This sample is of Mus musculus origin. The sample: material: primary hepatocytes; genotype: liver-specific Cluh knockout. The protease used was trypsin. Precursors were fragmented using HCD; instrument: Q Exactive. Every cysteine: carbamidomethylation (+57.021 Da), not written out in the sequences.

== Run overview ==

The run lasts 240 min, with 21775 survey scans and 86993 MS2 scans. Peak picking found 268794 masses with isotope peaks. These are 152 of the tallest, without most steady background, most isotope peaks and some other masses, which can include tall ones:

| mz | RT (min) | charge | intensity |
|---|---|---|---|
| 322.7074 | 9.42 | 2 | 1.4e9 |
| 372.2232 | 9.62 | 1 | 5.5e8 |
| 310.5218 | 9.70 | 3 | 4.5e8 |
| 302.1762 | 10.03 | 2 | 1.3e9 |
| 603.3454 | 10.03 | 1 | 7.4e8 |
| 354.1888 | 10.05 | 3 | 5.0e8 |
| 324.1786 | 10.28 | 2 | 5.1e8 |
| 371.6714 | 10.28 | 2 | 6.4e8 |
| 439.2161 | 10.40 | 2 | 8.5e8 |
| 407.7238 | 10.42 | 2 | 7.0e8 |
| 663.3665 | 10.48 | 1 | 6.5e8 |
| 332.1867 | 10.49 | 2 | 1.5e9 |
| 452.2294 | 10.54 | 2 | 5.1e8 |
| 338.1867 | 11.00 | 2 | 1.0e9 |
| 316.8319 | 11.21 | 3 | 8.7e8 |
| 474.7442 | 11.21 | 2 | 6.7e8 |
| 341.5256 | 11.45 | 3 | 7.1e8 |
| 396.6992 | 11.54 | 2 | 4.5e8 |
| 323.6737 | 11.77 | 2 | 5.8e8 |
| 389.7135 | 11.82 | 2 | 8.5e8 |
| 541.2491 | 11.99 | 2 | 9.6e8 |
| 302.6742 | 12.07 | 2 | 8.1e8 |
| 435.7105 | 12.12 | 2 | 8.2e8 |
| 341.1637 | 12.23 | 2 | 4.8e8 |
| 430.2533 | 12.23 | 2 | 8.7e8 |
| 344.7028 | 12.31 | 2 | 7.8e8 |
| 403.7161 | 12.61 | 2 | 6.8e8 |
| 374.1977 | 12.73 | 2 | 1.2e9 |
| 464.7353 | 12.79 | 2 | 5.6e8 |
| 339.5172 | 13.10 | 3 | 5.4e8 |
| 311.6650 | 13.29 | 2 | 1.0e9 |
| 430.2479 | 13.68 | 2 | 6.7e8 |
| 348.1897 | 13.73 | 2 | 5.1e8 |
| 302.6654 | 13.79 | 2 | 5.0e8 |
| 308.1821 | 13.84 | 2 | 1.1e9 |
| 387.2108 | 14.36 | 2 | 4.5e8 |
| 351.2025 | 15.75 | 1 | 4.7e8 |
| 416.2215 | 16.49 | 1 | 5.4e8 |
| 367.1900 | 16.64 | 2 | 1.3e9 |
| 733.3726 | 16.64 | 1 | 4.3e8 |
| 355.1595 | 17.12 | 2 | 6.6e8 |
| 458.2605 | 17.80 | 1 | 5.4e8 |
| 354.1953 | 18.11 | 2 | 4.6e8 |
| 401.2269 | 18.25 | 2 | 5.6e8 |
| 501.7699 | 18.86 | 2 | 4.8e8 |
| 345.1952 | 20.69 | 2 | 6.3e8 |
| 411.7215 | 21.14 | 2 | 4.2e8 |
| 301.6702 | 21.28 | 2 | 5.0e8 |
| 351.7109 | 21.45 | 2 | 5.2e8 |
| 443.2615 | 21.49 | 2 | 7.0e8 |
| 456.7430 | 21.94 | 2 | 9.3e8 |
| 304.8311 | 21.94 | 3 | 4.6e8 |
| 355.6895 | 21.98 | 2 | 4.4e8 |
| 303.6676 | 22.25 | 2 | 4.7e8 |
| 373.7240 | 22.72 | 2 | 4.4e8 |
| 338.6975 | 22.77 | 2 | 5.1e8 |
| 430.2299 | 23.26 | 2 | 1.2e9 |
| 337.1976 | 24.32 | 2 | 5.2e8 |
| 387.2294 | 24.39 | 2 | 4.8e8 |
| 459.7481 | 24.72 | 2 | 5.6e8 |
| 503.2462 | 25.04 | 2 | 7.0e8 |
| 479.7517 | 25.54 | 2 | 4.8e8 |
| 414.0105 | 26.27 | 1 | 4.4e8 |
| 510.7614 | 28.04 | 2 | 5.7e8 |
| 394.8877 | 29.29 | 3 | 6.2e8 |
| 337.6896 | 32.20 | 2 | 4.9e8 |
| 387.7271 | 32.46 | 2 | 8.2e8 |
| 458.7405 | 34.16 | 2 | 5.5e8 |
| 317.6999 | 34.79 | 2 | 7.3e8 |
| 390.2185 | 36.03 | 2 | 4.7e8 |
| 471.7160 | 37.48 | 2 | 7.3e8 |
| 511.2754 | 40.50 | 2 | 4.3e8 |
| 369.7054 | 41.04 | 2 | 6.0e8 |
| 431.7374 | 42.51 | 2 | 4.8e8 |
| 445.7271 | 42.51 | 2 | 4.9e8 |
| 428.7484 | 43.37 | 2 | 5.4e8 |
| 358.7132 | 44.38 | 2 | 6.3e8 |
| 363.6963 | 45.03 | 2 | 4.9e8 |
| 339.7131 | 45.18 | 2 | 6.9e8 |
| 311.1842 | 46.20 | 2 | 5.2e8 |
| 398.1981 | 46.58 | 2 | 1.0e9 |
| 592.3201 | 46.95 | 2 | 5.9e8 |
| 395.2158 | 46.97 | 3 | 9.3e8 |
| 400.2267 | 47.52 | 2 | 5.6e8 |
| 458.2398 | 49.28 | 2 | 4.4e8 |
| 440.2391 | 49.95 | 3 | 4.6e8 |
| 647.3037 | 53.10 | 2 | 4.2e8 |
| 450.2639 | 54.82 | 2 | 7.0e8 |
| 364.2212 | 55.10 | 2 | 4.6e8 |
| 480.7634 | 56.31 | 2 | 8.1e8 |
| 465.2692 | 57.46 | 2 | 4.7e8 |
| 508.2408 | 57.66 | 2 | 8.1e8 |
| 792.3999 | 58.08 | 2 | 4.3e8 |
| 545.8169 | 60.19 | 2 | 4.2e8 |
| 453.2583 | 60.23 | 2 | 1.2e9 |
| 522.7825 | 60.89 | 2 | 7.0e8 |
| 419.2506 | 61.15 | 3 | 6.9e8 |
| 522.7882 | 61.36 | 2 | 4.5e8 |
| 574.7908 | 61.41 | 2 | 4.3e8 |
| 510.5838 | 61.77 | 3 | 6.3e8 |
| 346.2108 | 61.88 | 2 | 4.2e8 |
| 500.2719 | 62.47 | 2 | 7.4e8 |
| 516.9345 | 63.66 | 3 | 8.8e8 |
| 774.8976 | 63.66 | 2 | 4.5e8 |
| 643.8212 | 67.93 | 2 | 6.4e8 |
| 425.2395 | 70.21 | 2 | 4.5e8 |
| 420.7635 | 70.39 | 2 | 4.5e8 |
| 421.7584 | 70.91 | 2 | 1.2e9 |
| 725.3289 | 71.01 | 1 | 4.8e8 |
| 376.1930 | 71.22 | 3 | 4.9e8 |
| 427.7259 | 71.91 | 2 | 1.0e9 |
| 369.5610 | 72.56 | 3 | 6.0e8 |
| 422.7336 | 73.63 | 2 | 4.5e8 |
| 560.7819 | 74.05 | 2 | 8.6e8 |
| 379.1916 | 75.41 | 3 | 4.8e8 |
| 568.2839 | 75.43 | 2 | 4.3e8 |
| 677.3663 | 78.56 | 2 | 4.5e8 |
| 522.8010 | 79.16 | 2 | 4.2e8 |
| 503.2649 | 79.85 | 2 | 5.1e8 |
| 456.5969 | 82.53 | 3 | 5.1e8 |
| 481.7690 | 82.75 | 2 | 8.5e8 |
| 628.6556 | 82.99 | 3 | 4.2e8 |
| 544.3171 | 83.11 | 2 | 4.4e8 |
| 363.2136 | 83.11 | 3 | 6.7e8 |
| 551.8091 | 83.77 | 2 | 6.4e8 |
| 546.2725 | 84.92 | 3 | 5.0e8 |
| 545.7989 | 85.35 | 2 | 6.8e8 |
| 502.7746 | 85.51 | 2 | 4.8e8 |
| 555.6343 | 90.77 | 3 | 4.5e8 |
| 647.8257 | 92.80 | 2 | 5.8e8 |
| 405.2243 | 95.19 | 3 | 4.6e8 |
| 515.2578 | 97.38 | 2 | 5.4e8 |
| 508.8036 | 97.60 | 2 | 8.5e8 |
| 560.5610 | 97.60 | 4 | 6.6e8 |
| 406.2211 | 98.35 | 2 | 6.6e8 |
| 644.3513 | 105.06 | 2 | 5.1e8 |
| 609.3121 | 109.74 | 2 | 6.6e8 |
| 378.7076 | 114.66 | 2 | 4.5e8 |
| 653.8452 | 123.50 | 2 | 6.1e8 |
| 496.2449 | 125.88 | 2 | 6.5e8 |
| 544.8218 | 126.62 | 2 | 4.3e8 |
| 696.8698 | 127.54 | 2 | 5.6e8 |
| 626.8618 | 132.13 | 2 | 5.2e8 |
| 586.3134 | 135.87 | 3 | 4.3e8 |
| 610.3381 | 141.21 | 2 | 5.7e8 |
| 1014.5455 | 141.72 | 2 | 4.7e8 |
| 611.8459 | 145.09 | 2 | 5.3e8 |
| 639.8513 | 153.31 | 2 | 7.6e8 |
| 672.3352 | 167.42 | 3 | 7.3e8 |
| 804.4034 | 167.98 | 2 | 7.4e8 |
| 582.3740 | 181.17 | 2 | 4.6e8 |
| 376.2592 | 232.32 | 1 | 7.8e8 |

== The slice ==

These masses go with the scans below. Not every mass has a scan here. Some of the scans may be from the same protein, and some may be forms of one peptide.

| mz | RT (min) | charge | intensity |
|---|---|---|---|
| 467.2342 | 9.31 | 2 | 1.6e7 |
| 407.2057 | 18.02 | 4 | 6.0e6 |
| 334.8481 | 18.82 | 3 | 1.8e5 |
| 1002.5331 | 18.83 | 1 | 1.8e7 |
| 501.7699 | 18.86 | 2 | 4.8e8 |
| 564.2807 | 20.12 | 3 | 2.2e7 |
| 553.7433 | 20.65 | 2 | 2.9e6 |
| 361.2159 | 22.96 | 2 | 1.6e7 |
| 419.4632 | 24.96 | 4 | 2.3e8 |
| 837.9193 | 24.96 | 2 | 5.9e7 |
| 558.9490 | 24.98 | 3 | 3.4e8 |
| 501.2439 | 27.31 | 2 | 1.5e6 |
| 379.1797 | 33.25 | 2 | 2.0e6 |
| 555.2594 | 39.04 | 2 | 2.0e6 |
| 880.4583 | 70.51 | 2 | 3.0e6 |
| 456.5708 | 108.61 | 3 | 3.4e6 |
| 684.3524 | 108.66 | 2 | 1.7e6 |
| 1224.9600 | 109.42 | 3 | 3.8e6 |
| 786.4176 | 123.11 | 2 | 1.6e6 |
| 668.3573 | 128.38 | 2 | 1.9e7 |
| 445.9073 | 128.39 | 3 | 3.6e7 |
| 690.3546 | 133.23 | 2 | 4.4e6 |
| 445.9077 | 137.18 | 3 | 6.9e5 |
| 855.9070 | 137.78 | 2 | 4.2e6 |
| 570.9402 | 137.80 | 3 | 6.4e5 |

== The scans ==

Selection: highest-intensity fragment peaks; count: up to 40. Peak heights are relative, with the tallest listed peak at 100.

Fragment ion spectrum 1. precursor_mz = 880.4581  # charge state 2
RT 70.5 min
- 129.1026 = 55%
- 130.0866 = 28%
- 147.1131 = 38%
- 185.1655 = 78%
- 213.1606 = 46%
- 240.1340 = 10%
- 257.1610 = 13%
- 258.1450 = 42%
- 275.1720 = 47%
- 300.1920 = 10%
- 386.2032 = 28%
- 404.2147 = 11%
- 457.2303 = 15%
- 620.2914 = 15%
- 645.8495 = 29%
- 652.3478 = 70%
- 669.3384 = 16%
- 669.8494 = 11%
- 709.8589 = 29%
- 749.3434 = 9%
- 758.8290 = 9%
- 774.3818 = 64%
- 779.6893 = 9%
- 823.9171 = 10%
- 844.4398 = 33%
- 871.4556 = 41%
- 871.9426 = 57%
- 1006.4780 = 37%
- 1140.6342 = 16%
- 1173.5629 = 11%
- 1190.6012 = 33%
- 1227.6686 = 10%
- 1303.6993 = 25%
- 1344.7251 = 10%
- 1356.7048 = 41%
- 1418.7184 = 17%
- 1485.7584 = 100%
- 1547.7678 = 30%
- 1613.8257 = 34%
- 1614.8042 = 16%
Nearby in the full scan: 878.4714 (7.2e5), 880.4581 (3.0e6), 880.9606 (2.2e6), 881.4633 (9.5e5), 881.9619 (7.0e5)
Peptide: none found

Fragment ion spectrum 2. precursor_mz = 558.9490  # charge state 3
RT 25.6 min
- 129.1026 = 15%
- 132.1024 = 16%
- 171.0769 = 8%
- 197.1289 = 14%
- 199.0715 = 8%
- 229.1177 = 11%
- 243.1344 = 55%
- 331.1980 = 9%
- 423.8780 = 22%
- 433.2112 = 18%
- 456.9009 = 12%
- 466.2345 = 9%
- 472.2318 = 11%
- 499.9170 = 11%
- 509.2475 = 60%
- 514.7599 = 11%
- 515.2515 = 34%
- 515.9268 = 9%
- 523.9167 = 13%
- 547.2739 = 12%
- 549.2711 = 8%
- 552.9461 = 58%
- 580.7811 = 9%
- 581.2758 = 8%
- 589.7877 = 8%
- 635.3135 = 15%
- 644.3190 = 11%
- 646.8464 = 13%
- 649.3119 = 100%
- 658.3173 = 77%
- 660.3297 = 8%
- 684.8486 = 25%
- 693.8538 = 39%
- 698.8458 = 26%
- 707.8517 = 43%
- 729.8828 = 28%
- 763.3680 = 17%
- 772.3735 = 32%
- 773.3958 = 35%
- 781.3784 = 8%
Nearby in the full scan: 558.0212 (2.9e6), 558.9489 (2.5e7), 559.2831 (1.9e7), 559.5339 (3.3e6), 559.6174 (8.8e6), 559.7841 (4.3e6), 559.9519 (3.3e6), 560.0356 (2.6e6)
Peptide: ESAQRPSHREHVEL
Confidence: strong, 90%
Protein: Carboxylesterase 1D (Ces1d, Q8VCT4)
Fragment ions: 132.1024 y1; 199.0715 b2-H2O; 229.1177 internal VE; 243.1344 y2-H2O; 552.9461 parent-H2O 3+; 580.7811 b10-H2O 2+; 581.2758 b10-NH3 2+; 589.7877 b10 2+; 649.3119 b11-H2O 2+; 658.3173 b11 2+; 698.8458 b12-H2O 2+; 707.8517 b12 2+; 729.8828 y12 2+; 763.3680 b13-H2O 2+; 772.3735 b13 2+; 773.3958 y13 2+

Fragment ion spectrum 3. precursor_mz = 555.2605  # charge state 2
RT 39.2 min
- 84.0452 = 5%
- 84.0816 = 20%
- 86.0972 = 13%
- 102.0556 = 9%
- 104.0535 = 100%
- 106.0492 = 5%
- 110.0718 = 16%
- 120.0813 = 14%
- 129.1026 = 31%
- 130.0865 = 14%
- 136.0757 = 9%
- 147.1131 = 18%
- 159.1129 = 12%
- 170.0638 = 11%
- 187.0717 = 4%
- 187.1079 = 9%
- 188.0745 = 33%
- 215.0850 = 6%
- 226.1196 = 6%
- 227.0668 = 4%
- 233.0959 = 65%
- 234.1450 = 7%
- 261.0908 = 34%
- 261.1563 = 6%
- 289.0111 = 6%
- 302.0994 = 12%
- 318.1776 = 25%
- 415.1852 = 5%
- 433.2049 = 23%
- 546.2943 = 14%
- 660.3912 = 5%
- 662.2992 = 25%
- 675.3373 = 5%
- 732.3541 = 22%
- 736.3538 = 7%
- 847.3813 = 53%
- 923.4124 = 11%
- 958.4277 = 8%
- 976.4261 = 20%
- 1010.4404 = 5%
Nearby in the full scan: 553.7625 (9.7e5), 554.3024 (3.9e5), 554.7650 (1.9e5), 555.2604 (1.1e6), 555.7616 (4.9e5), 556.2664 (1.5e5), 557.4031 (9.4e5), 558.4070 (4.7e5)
Peptide: VSGGFPEDSSK
Confidence: very strong, 99%
Protein: Syntaxin-7 (Stx7, O70439)
Fragment ions: 84.0452 Imm-E-H2O; 84.0816 Imm-K-NH3; 102.0556 Imm-E; 120.0813 Imm-F; 129.1026 y1-H2O; 130.0865 y1-NH3; 147.1131 y1; 159.1129 a2; 187.1079 b2; 226.1196 b3-H2O; 234.1450 y2; 662.2992 y6; 923.4124 y9; 1010.4404 y10

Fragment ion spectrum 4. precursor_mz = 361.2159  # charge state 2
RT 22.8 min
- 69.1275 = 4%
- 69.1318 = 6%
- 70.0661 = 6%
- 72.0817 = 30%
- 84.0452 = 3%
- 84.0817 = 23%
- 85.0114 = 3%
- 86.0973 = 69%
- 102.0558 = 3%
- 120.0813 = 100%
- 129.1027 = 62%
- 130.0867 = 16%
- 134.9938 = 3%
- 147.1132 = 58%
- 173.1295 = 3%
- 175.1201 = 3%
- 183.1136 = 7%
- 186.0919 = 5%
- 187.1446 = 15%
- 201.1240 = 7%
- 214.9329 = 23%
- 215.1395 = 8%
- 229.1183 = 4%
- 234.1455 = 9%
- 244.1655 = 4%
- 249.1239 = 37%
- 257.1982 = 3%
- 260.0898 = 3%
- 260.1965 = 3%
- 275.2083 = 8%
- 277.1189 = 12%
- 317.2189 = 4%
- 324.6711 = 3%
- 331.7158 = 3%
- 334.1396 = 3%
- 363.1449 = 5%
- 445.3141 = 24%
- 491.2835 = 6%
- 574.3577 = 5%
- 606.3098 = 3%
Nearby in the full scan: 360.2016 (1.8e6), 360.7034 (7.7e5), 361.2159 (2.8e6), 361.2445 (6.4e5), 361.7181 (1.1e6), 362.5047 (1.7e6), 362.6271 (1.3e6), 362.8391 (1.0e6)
Peptide: unidentified

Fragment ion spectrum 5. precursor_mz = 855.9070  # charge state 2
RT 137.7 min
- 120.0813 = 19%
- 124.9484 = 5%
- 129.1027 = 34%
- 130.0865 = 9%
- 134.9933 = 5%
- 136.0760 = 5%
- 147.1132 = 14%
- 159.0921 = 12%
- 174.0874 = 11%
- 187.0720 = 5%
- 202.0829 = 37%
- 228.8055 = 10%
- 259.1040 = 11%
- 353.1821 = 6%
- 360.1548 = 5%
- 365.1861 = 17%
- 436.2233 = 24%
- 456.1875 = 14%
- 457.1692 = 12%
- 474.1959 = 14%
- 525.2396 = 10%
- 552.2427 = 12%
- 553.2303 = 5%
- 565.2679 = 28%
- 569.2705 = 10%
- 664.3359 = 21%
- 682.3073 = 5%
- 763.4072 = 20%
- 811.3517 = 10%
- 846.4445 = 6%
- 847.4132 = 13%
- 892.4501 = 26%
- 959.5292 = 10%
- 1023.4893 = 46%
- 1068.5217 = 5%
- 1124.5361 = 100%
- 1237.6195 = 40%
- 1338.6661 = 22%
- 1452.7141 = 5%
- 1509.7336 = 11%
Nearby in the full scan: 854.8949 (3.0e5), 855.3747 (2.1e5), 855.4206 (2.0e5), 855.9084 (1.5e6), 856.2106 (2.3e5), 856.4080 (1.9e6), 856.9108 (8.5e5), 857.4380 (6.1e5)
Peptide: NSGNTLTMEVVEASMK
Confidence: very strong, 99%
Protein: Solute carrier family 22, member 30 (Slc22a30, Q96LX3)
Fragment ions: 129.1027 y1-H2O; 130.0865 y1-NH3; 147.1132 y1; 174.0874 a2; 202.0829 b2; 259.1040 b3; 360.1548 internal SGNT; 365.1861 y3; 436.2233 y4; 456.1875 b5-H2O; 457.1692 b5-NH3; 474.1959 b5; 565.2679 y5; 569.2705 b6-H2O; 664.3359 y6; 763.4072 y7; 892.4501 y8; 1023.4893 y9; 1124.5361 y10; 1237.6195 y11; 1338.6661 y12; 1452.7141 y13; 1509.7336 y14

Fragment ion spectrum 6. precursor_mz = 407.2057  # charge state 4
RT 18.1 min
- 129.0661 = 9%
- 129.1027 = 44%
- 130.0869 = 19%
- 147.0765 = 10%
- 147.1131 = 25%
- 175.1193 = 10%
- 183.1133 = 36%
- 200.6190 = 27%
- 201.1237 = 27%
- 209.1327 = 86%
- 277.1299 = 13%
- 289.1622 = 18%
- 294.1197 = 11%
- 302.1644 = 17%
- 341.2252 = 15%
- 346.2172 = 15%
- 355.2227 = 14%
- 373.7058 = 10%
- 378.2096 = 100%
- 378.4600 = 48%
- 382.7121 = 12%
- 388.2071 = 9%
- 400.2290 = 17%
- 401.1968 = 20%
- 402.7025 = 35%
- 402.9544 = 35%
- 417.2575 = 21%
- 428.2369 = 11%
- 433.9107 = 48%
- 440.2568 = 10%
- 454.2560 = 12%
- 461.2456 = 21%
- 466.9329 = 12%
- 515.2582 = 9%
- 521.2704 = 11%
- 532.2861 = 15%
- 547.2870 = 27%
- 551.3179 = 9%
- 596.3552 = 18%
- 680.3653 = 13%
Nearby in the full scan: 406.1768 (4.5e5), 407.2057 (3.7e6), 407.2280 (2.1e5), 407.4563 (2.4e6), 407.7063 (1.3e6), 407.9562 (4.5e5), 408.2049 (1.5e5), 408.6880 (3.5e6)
Peptide: SRGVDLHEQSQQNK
Confidence: weak, 60%
Protein: Ras-related protein Rab-5B (Rab5b, P61021), if the peptide is right
Fragment ions: 129.1027 y1-H2O; 130.0869 y1-NH3; 147.1131 y1; 200.6190 b4 2+; 400.2290 b4; 402.7025 parent-H2O 4+; 402.9544 parent-NH3 4+; 515.2582 b5

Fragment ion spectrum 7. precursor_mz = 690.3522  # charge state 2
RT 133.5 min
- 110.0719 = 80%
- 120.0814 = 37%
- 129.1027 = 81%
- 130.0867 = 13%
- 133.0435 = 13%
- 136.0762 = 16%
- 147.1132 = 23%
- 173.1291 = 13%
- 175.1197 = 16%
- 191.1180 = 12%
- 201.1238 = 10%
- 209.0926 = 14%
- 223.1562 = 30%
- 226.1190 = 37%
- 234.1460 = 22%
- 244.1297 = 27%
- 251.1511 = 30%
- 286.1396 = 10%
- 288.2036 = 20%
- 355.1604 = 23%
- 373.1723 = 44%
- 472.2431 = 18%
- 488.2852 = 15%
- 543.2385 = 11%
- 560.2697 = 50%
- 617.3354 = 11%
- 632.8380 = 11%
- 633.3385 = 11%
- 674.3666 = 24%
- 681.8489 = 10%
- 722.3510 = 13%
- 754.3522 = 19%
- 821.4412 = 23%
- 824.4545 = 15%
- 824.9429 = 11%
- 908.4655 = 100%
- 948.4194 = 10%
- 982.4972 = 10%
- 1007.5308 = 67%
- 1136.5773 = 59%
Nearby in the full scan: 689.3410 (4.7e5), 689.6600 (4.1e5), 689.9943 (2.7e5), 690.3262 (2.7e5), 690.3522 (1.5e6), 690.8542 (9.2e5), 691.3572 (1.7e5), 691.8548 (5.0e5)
Peptide: DKEVSFWAELR
Confidence: very strong, 99%
Protein: Carboxylesterase 1D (Ces1d, Q8VCT4)
Fragment ions: 120.0814 Imm-F; 175.1197 y1; 226.1190 b2-H2O; 244.1297 b2; 288.2036 y2; 355.1604 b3-H2O; 373.1723 b3; 472.2431 b4; 488.2852 y4; 632.8380 y10 2+; 633.3385 y10 2+ 13C; 674.3666 y5; 681.8489 parent-NH3 2+; 821.4412 y6; 908.4655 y7; 1007.5308 y8; 1136.5773 y9

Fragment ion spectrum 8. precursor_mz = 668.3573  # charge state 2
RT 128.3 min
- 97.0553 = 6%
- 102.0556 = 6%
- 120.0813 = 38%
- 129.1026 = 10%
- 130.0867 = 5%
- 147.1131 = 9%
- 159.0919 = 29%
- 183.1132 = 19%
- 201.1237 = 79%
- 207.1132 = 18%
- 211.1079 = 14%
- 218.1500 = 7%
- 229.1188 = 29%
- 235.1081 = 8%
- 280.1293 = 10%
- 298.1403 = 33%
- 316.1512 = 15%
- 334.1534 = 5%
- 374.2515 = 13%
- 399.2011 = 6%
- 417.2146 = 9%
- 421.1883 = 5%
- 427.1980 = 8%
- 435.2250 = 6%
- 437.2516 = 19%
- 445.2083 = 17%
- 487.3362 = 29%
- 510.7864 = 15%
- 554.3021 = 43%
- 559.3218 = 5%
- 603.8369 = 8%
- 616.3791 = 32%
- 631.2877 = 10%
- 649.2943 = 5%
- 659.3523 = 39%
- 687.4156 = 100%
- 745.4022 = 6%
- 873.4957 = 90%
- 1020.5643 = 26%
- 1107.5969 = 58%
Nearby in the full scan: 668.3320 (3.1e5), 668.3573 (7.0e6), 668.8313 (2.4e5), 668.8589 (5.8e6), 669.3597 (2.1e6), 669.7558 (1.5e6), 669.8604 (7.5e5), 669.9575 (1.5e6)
Peptide: EVSFWAELRAK
Confidence: very strong, 99%
Protein: Carboxylesterase 1D (Ces1d, Q8VCT4)
Fragment ions: 102.0556 a1; 120.0813 Imm-F; 129.1026 y1-H2O; 130.0867 y1-NH3; 147.1131 y1; 159.0919 Imm-W; 201.1237 a2; 207.1132 internal SF-CO; 211.1079 b2-H2O; 218.1500 y2; 229.1188 b2; 235.1081 internal SF; 298.1403 b3-H2O; 316.1512 b3; 334.1534 internal FW; 374.2515 y3; 421.1883 internal SFW; 437.2516 y7 2+; 445.2083 b4-H2O; 487.3362 y4; 510.7864 y8 2+; 554.3021 y9 2+; 603.8369 y10 2+; 616.3791 y5; 631.2877 b5-H2O; 649.2943 b5; 659.3523 parent-H2O 2+; 687.4156 y6; 873.4957 y7; 1020.5643 y8; 1107.5969 y9

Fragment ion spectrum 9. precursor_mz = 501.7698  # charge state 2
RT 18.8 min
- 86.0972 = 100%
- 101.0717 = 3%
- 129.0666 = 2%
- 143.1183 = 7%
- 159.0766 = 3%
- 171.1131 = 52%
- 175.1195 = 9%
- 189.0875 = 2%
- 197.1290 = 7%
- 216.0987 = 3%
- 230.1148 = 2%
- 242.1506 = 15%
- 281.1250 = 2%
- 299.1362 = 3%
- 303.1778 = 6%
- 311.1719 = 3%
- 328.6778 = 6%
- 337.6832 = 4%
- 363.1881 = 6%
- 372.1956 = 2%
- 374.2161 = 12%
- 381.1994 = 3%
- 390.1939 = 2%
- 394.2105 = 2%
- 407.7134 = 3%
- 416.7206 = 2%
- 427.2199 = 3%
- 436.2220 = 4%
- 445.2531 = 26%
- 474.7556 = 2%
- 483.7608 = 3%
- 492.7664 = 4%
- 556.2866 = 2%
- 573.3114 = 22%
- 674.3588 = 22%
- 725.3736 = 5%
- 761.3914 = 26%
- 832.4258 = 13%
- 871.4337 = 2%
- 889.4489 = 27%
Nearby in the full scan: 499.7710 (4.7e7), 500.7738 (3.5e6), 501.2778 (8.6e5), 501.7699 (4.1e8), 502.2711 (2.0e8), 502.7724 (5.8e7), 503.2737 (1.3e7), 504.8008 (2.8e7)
Peptide: IGASTQAAQR
Confidence: very strong, 99%
Protein: Carboxylesterase 1D (Ces1d, Q8VCT4)
Fragment ions: 86.0972 Imm-L/I; 101.0717 Imm-Q; 129.0666 internal GA; 143.1183 a2; 159.0766 internal AS; 171.1131 b2; 175.1195 y1; 189.0875 internal ST; 216.0987 internal GAS; 230.1148 internal TQ; 242.1506 b3; 303.1778 y2; 311.1719 b4-H2O; 328.6778 y6-H2O 2+; 337.6832 y6 2+; 372.1956 y7-H2O 2+; 374.2161 y3; 381.1994 y7 2+; 407.7134 y8-H2O 2+; 416.7206 y8 2+; 436.2220 y9-H2O 2+; 445.2531 y4; 492.7664 parent-H2O 2+; 556.2866 y5-NH3; 573.3114 y5; 674.3588 y6; 761.3914 y7; 832.4258 y8; 871.4337 y9-H2O; 889.4489 y9

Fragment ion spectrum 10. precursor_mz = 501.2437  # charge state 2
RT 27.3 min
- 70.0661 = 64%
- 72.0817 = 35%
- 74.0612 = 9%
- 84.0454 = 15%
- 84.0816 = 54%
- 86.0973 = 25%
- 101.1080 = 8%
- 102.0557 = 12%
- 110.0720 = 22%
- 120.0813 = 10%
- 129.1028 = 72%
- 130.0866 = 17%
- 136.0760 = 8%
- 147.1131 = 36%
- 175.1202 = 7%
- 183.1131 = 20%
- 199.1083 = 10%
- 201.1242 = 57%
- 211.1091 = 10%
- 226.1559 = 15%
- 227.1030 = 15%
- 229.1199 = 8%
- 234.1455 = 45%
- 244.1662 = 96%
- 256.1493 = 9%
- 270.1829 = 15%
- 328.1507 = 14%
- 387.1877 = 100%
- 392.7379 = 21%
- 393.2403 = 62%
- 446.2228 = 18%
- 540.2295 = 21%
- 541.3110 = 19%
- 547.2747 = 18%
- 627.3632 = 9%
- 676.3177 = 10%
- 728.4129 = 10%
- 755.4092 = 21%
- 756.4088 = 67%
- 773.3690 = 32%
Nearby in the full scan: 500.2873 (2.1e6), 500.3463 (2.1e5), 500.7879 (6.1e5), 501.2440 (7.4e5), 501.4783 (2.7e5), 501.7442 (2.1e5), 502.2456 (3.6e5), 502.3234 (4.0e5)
Peptide: EVPETPDSK
Confidence: very strong, 99%
Protein: 17S U2 SnRNP complex component HTATSF1 (Htatsf1, Q8BGC0)
Fragment ions: 70.0661 Imm-P; 72.0817 Imm-V; 74.0612 Imm-T; 84.0454 Imm-E-H2O; 84.0816 Imm-K-NH3; 101.1080 Imm-K; 102.0557 a1; 129.1028 y1-H2O; 130.0866 y1-NH3; 147.1131 y1; 199.1083 internal TP; 201.1242 a2; 211.1091 b2-H2O; 227.1030 internal PE; 229.1199 b2; 234.1455 y2; 328.1507 internal PET; 387.1877 y7 2+; 446.2228 y4; 540.2295 internal PETPD; 547.2747 y5; 676.3177 y6; 773.3690 y7

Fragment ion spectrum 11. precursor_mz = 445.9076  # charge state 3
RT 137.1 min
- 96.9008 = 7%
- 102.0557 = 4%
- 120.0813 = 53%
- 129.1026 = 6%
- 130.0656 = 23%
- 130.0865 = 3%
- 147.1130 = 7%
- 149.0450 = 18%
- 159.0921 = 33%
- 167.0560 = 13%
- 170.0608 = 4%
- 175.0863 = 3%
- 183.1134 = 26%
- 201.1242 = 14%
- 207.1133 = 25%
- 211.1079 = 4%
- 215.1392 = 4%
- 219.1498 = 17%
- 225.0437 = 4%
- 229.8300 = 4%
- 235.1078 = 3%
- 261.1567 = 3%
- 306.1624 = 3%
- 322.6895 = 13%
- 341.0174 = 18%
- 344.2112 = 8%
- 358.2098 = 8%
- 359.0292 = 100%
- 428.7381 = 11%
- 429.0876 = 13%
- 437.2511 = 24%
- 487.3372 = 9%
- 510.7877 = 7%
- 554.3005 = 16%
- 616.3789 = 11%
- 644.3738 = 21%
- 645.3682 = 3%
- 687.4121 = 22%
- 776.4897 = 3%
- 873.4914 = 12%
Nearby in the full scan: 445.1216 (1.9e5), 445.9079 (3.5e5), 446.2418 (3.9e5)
The same neutral mass as scan 8, in a different charge state, but 9 min later. The peaks in common include scan 8's y1, y4, y5, y6, y7, y7 2+, y8 2+ and y9 2+.
Peptide: EVSFWAELRAK
Confidence: very strong, 99%
Protein: Carboxylesterase 1D (Ces1d, Q8VCT4)
Fragment ions: 102.0557 a1; 120.0813 Imm-F; 129.1026 y1-H2O; 130.0865 y1-NH3; 147.1130 y1; 159.0921 Imm-W; 201.1242 a2; 207.1133 internal SF-CO; 211.1079 b2-H2O; 235.1078 internal SF; 344.2112 y6 2+; 428.7381 y7-NH3 2+; 437.2511 y7 2+; 487.3372 y4; 510.7877 y8 2+; 554.3005 y9 2+; 616.3789 y5; 687.4121 y6; 873.4914 y7

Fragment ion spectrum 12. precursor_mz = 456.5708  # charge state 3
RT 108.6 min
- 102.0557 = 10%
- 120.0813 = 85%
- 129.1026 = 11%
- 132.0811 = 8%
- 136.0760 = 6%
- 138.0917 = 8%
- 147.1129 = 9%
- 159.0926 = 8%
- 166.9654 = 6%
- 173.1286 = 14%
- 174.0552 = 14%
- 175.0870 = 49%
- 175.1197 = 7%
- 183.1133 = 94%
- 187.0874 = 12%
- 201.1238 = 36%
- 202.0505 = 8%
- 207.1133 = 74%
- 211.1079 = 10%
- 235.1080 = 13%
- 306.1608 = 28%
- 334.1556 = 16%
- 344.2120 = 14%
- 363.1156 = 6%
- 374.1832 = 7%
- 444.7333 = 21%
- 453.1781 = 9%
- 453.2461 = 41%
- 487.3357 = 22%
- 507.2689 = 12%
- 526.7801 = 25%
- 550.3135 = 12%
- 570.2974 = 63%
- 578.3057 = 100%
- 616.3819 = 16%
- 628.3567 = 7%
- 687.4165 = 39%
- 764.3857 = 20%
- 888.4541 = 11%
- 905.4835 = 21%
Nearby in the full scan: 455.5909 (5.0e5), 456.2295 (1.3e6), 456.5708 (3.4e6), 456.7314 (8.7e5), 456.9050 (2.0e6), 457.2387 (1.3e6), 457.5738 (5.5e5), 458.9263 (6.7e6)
Against scan 11, this peptide measures about 31.99 Da heavier. Shared peaks include scan 11's y1, y4, y5, y6 and y6 2+. Moved by the same mass, divided by the ion's charge: scan 11's y7 to 905.4835, y7 2+ to 453.2461, y8 2+ to 526.7801, y9 2+ to 570.2974.
Peptide: EVSFW[+31.9898]AELRAK
Confidence: strong, 90%
Protein: Carboxylesterase 1D (Ces1d, Q8VCT4)
Fragment ions: 102.0557 a1; 120.0813 Imm-F; 129.1026 y1-H2O; 147.1129 y1; 159.0926 Imm-W; 201.1238 a2; 207.1133 internal SF-CO; 211.1079 b2-H2O; 235.1080 internal SF; 344.2120 y6 2+; 444.7333 y7-NH3 2+; 453.1781 internal SFW[+31.9898]; 453.2461 y7 2+; 487.3357 y4; 526.7801 y8 2+; 570.2974 y9 2+; 616.3819 y5; 687.4165 y6; 888.4541 y7-NH3; 905.4835 y7

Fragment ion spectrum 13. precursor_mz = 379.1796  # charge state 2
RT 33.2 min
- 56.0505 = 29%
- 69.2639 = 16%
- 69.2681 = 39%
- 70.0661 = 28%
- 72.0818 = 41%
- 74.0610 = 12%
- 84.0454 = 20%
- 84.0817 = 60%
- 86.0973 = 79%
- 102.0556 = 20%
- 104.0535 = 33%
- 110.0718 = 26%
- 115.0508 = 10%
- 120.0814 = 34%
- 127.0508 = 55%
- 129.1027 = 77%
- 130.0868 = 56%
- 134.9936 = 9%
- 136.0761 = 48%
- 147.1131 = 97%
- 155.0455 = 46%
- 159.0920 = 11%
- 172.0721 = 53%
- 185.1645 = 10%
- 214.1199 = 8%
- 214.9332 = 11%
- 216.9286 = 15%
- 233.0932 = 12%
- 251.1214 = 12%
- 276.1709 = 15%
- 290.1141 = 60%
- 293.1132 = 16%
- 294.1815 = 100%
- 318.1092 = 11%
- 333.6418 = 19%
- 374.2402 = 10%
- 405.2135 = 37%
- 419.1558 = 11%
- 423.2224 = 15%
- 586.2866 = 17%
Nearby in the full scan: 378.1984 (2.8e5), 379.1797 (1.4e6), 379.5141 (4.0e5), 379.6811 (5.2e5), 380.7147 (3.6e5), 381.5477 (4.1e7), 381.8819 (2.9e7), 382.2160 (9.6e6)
Peptide: no reliable match

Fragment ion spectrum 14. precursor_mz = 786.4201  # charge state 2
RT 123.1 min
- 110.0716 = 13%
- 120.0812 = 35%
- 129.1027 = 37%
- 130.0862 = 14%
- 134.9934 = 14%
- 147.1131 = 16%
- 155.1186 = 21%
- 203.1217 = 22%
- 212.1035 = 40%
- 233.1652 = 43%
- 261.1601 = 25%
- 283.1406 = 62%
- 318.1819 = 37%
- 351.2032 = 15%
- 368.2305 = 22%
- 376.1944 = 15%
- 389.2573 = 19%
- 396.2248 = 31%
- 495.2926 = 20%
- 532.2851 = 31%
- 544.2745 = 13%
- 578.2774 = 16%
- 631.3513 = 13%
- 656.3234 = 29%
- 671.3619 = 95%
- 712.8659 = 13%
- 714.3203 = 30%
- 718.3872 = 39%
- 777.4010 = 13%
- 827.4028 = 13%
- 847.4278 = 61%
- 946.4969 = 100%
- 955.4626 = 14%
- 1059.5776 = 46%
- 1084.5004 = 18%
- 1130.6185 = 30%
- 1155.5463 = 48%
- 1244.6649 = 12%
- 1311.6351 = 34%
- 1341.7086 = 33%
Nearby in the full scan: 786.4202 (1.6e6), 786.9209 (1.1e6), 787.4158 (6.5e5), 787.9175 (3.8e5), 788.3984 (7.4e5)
Peptide: no peptide assigned

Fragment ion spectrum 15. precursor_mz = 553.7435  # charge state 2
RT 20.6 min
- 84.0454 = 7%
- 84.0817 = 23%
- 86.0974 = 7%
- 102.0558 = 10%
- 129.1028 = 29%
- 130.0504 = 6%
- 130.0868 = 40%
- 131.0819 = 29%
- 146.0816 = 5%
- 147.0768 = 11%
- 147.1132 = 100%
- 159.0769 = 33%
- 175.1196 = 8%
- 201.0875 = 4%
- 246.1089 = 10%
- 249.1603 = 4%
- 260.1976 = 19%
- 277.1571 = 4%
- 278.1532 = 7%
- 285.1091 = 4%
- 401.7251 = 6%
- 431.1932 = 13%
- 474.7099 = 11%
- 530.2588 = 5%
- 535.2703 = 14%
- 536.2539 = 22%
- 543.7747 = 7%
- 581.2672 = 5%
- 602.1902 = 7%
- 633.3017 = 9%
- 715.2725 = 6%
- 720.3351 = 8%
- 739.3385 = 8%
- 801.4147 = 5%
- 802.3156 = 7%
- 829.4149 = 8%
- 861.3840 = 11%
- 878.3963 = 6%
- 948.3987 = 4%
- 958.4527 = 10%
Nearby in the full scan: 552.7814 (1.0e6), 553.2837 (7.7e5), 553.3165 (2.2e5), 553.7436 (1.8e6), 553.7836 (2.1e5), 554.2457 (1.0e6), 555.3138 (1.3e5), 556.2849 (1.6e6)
Peptide: no peptide assigned

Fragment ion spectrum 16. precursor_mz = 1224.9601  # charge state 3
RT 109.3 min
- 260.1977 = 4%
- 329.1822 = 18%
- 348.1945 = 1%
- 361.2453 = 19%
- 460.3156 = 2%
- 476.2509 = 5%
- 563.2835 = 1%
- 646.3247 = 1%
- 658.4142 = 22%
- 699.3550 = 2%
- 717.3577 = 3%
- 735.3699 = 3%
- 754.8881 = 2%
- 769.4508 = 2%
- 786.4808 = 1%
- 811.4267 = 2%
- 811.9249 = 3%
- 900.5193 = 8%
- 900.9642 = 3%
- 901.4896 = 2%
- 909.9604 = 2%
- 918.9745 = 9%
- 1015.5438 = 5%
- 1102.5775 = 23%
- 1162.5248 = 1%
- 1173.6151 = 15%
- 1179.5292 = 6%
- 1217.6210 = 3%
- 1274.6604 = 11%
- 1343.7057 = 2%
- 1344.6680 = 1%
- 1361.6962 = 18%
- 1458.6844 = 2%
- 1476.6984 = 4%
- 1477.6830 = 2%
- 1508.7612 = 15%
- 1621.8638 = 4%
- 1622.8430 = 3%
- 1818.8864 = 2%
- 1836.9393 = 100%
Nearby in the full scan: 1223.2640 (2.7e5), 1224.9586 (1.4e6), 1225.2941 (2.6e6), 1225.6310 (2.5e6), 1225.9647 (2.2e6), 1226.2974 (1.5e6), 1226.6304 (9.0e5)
Peptide: unassigned

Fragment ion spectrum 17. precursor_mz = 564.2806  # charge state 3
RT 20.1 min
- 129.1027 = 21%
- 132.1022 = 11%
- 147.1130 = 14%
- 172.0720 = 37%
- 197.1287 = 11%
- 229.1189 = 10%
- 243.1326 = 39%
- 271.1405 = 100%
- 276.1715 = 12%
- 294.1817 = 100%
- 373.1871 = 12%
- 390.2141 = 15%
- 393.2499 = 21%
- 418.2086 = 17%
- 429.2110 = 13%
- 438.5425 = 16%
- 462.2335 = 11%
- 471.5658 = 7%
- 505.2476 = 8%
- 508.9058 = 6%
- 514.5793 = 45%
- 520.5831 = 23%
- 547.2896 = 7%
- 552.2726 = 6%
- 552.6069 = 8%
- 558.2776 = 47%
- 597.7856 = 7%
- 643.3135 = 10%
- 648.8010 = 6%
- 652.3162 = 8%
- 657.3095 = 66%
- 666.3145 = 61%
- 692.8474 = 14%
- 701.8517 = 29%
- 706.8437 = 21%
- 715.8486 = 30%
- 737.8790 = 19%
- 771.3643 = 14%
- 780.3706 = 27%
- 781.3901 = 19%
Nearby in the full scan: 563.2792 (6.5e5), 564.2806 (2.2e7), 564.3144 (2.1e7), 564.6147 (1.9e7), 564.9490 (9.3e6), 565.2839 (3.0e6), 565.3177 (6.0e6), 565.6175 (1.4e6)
Peptide: ESAQRPSH[+15.9949]REHVEL
Confidence: very weak, 15%
Alternative assignments: ESAQRP[+15.9949]SHREHVEL (very weak, 15%)
Too few site-determining ions to place the modification firmly.
Protein: Carboxylesterase 1D (Ces1d, Q8VCT4), if the peptide is right
Fragment ions (first sequence): 132.1022 y1; 243.1326 y2-H2O; 558.2776 parent-H2O 3+; 597.7856 b10 2+; 657.3095 b11-H2O 2+; 666.3145 b11 2+; 706.8437 b12-H2O 2+; 715.8486 b12 2+; 737.8790 y12 2+; 771.3643 b13-H2O 2+; 780.3706 b13 2+; 781.3901 y13 2+

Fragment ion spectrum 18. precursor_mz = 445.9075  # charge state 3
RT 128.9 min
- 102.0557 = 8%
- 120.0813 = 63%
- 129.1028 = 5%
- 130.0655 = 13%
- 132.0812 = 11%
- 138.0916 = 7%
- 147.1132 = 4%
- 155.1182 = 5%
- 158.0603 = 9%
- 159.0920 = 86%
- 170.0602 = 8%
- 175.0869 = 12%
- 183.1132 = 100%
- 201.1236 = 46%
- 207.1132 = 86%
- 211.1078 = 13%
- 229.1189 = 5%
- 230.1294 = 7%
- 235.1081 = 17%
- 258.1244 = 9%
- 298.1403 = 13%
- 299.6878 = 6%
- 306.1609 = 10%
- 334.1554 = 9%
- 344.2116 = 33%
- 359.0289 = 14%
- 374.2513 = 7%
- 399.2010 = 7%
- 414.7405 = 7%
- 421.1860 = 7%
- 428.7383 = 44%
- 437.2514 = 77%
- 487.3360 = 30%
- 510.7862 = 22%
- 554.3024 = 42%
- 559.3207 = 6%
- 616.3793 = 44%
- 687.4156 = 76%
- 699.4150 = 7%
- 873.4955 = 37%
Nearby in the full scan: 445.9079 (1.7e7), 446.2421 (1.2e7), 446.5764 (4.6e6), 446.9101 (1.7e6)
Same precursor as scan 11, but 8 min earlier. Recurring here: scan 11's y4, y5, y6, y6 2+, y7, y7 2+, y8 2+ and y9 2+.
Peptide: EVSFWAELRAK
Confidence: very strong, 99%
Protein: Carboxylesterase 1D (Ces1d, Q8VCT4)
Fragment ions: 102.0557 a1; 120.0813 Imm-F; 129.1028 y1-H2O; 147.1132 y1; 159.0920 Imm-W; 201.1236 a2; 207.1132 internal SF-CO; 211.1078 b2-H2O; 229.1189 b2; 230.1294 internal WA-CO; 235.1081 internal SF; 258.1244 internal WA; 298.1403 b3-H2O; 299.6878 y5-H2O 2+; 306.1609 internal FW-CO; 334.1554 internal FW; 344.2116 y6 2+; 374.2513 y3; 421.1860 internal SFW; 428.7383 y7-NH3 2+; 437.2514 y7 2+; 487.3360 y4; 510.7862 y8 2+; 554.3024 y9 2+; 616.3793 y5; 687.4156 y6; 873.4955 y7

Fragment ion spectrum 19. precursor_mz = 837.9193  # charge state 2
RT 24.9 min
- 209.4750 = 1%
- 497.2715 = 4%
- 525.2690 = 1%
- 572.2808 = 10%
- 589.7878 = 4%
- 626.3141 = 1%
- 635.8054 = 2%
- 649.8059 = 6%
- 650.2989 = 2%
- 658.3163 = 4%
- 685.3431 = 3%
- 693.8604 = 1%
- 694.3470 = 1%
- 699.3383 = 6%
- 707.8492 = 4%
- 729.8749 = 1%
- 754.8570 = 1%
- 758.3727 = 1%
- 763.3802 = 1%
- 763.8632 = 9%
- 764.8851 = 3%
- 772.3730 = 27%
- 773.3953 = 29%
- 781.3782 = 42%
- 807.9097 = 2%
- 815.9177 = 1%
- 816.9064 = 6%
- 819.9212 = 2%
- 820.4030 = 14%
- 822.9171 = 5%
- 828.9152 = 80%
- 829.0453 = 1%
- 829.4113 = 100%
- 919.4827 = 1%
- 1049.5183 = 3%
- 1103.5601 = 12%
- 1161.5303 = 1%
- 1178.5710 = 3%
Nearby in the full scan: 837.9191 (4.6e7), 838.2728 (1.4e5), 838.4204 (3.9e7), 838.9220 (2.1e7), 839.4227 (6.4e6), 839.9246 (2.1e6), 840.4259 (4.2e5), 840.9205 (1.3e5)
The same neutral mass as scan 2, at another charge. Shared peaks include that scan's b10 2+, b11 2+, b12 2+, b13 2+, y12 2+ and y13 2+.
Peptide: ESAQRPSHREHVEL
Confidence: very strong, 98%
Protein: Carboxylesterase 1D (Ces1d, Q8VCT4)
Fragment ions: 497.2715 y4; 525.2690 b9 2+; 572.2808 b5; 589.7878 b10 2+; 626.3141 y5; 649.8059 b11-NH3 2+; 658.3163 b11 2+; 699.3383 b12-NH3 2+; 707.8492 b12 2+; 729.8749 y12 2+; 763.3802 b13-H2O 2+; 763.8632 b13-NH3 2+; 764.8851 y13-NH3 2+; 772.3730 b13 2+; 773.3953 y13 2+; 828.9152 parent-H2O 2+; 829.4113 parent-NH3 2+; 919.4827 y7; 1049.5183 b9; 1103.5601 y9; 1161.5303 b10-NH3; 1178.5710 b10

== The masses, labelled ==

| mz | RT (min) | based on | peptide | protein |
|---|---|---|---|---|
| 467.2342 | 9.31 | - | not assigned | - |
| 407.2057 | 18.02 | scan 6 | SRGVDLHEQSQQNK (uncertain) | Rab5b, if the peptide is right |
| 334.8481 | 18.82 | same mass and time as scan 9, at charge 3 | IGASTQAAQR | Ces1d |
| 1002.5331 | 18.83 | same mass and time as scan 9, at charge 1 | IGASTQAAQR | Ces1d |
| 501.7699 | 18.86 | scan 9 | IGASTQAAQR | Ces1d |
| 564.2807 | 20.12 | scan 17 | ESAQRPSH[+15.9949]REHVEL (only a guess) | Ces1d, if the peptide is right |
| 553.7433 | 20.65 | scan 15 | not assigned | - |
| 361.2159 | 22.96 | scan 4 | not assigned | - |
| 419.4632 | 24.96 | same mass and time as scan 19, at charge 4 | ESAQRPSHREHVEL | Ces1d |
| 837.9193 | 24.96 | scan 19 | ESAQRPSHREHVEL | Ces1d |
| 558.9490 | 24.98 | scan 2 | ESAQRPSHREHVEL | Ces1d |
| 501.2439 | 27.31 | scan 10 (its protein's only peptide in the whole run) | EVPETPDSK | Htatsf1 (rests on one peptide) |
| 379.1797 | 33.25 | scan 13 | not assigned | - |
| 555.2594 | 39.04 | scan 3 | VSGGFPEDSSK | Stx7 |
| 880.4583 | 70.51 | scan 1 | not assigned | - |
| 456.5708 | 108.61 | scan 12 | EVSFW[+31.9898]AELRAK | Ces1d |
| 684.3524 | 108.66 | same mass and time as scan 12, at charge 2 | EVSFW[+31.9898]AELRAK | Ces1d |
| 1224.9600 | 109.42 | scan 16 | not assigned | - |
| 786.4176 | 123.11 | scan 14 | not assigned | - |
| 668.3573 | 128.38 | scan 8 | EVSFWAELRAK | Ces1d |
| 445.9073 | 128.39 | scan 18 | EVSFWAELRAK | Ces1d |
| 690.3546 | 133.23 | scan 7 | DKEVSFWAELR | Ces1d |
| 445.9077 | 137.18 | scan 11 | EVSFWAELRAK | Ces1d |
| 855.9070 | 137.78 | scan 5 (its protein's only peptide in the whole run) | NSGNTLTMEVVEASMK | Slc22a30 (rests on one peptide) |
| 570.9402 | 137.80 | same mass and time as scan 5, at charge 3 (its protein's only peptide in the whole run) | NSGNTLTMEVVEASMK | Slc22a30 (rests on one peptide) |

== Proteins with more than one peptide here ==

- Scans 2, 7, 8, 9, 11, 12, 18 and 19: 4 peptides of Carboxylesterase 1D (Ces1d, Q8VCT4). These scans cover residues 527-536 and 539-565 of its 565 residues. Scan 17 may belong here too.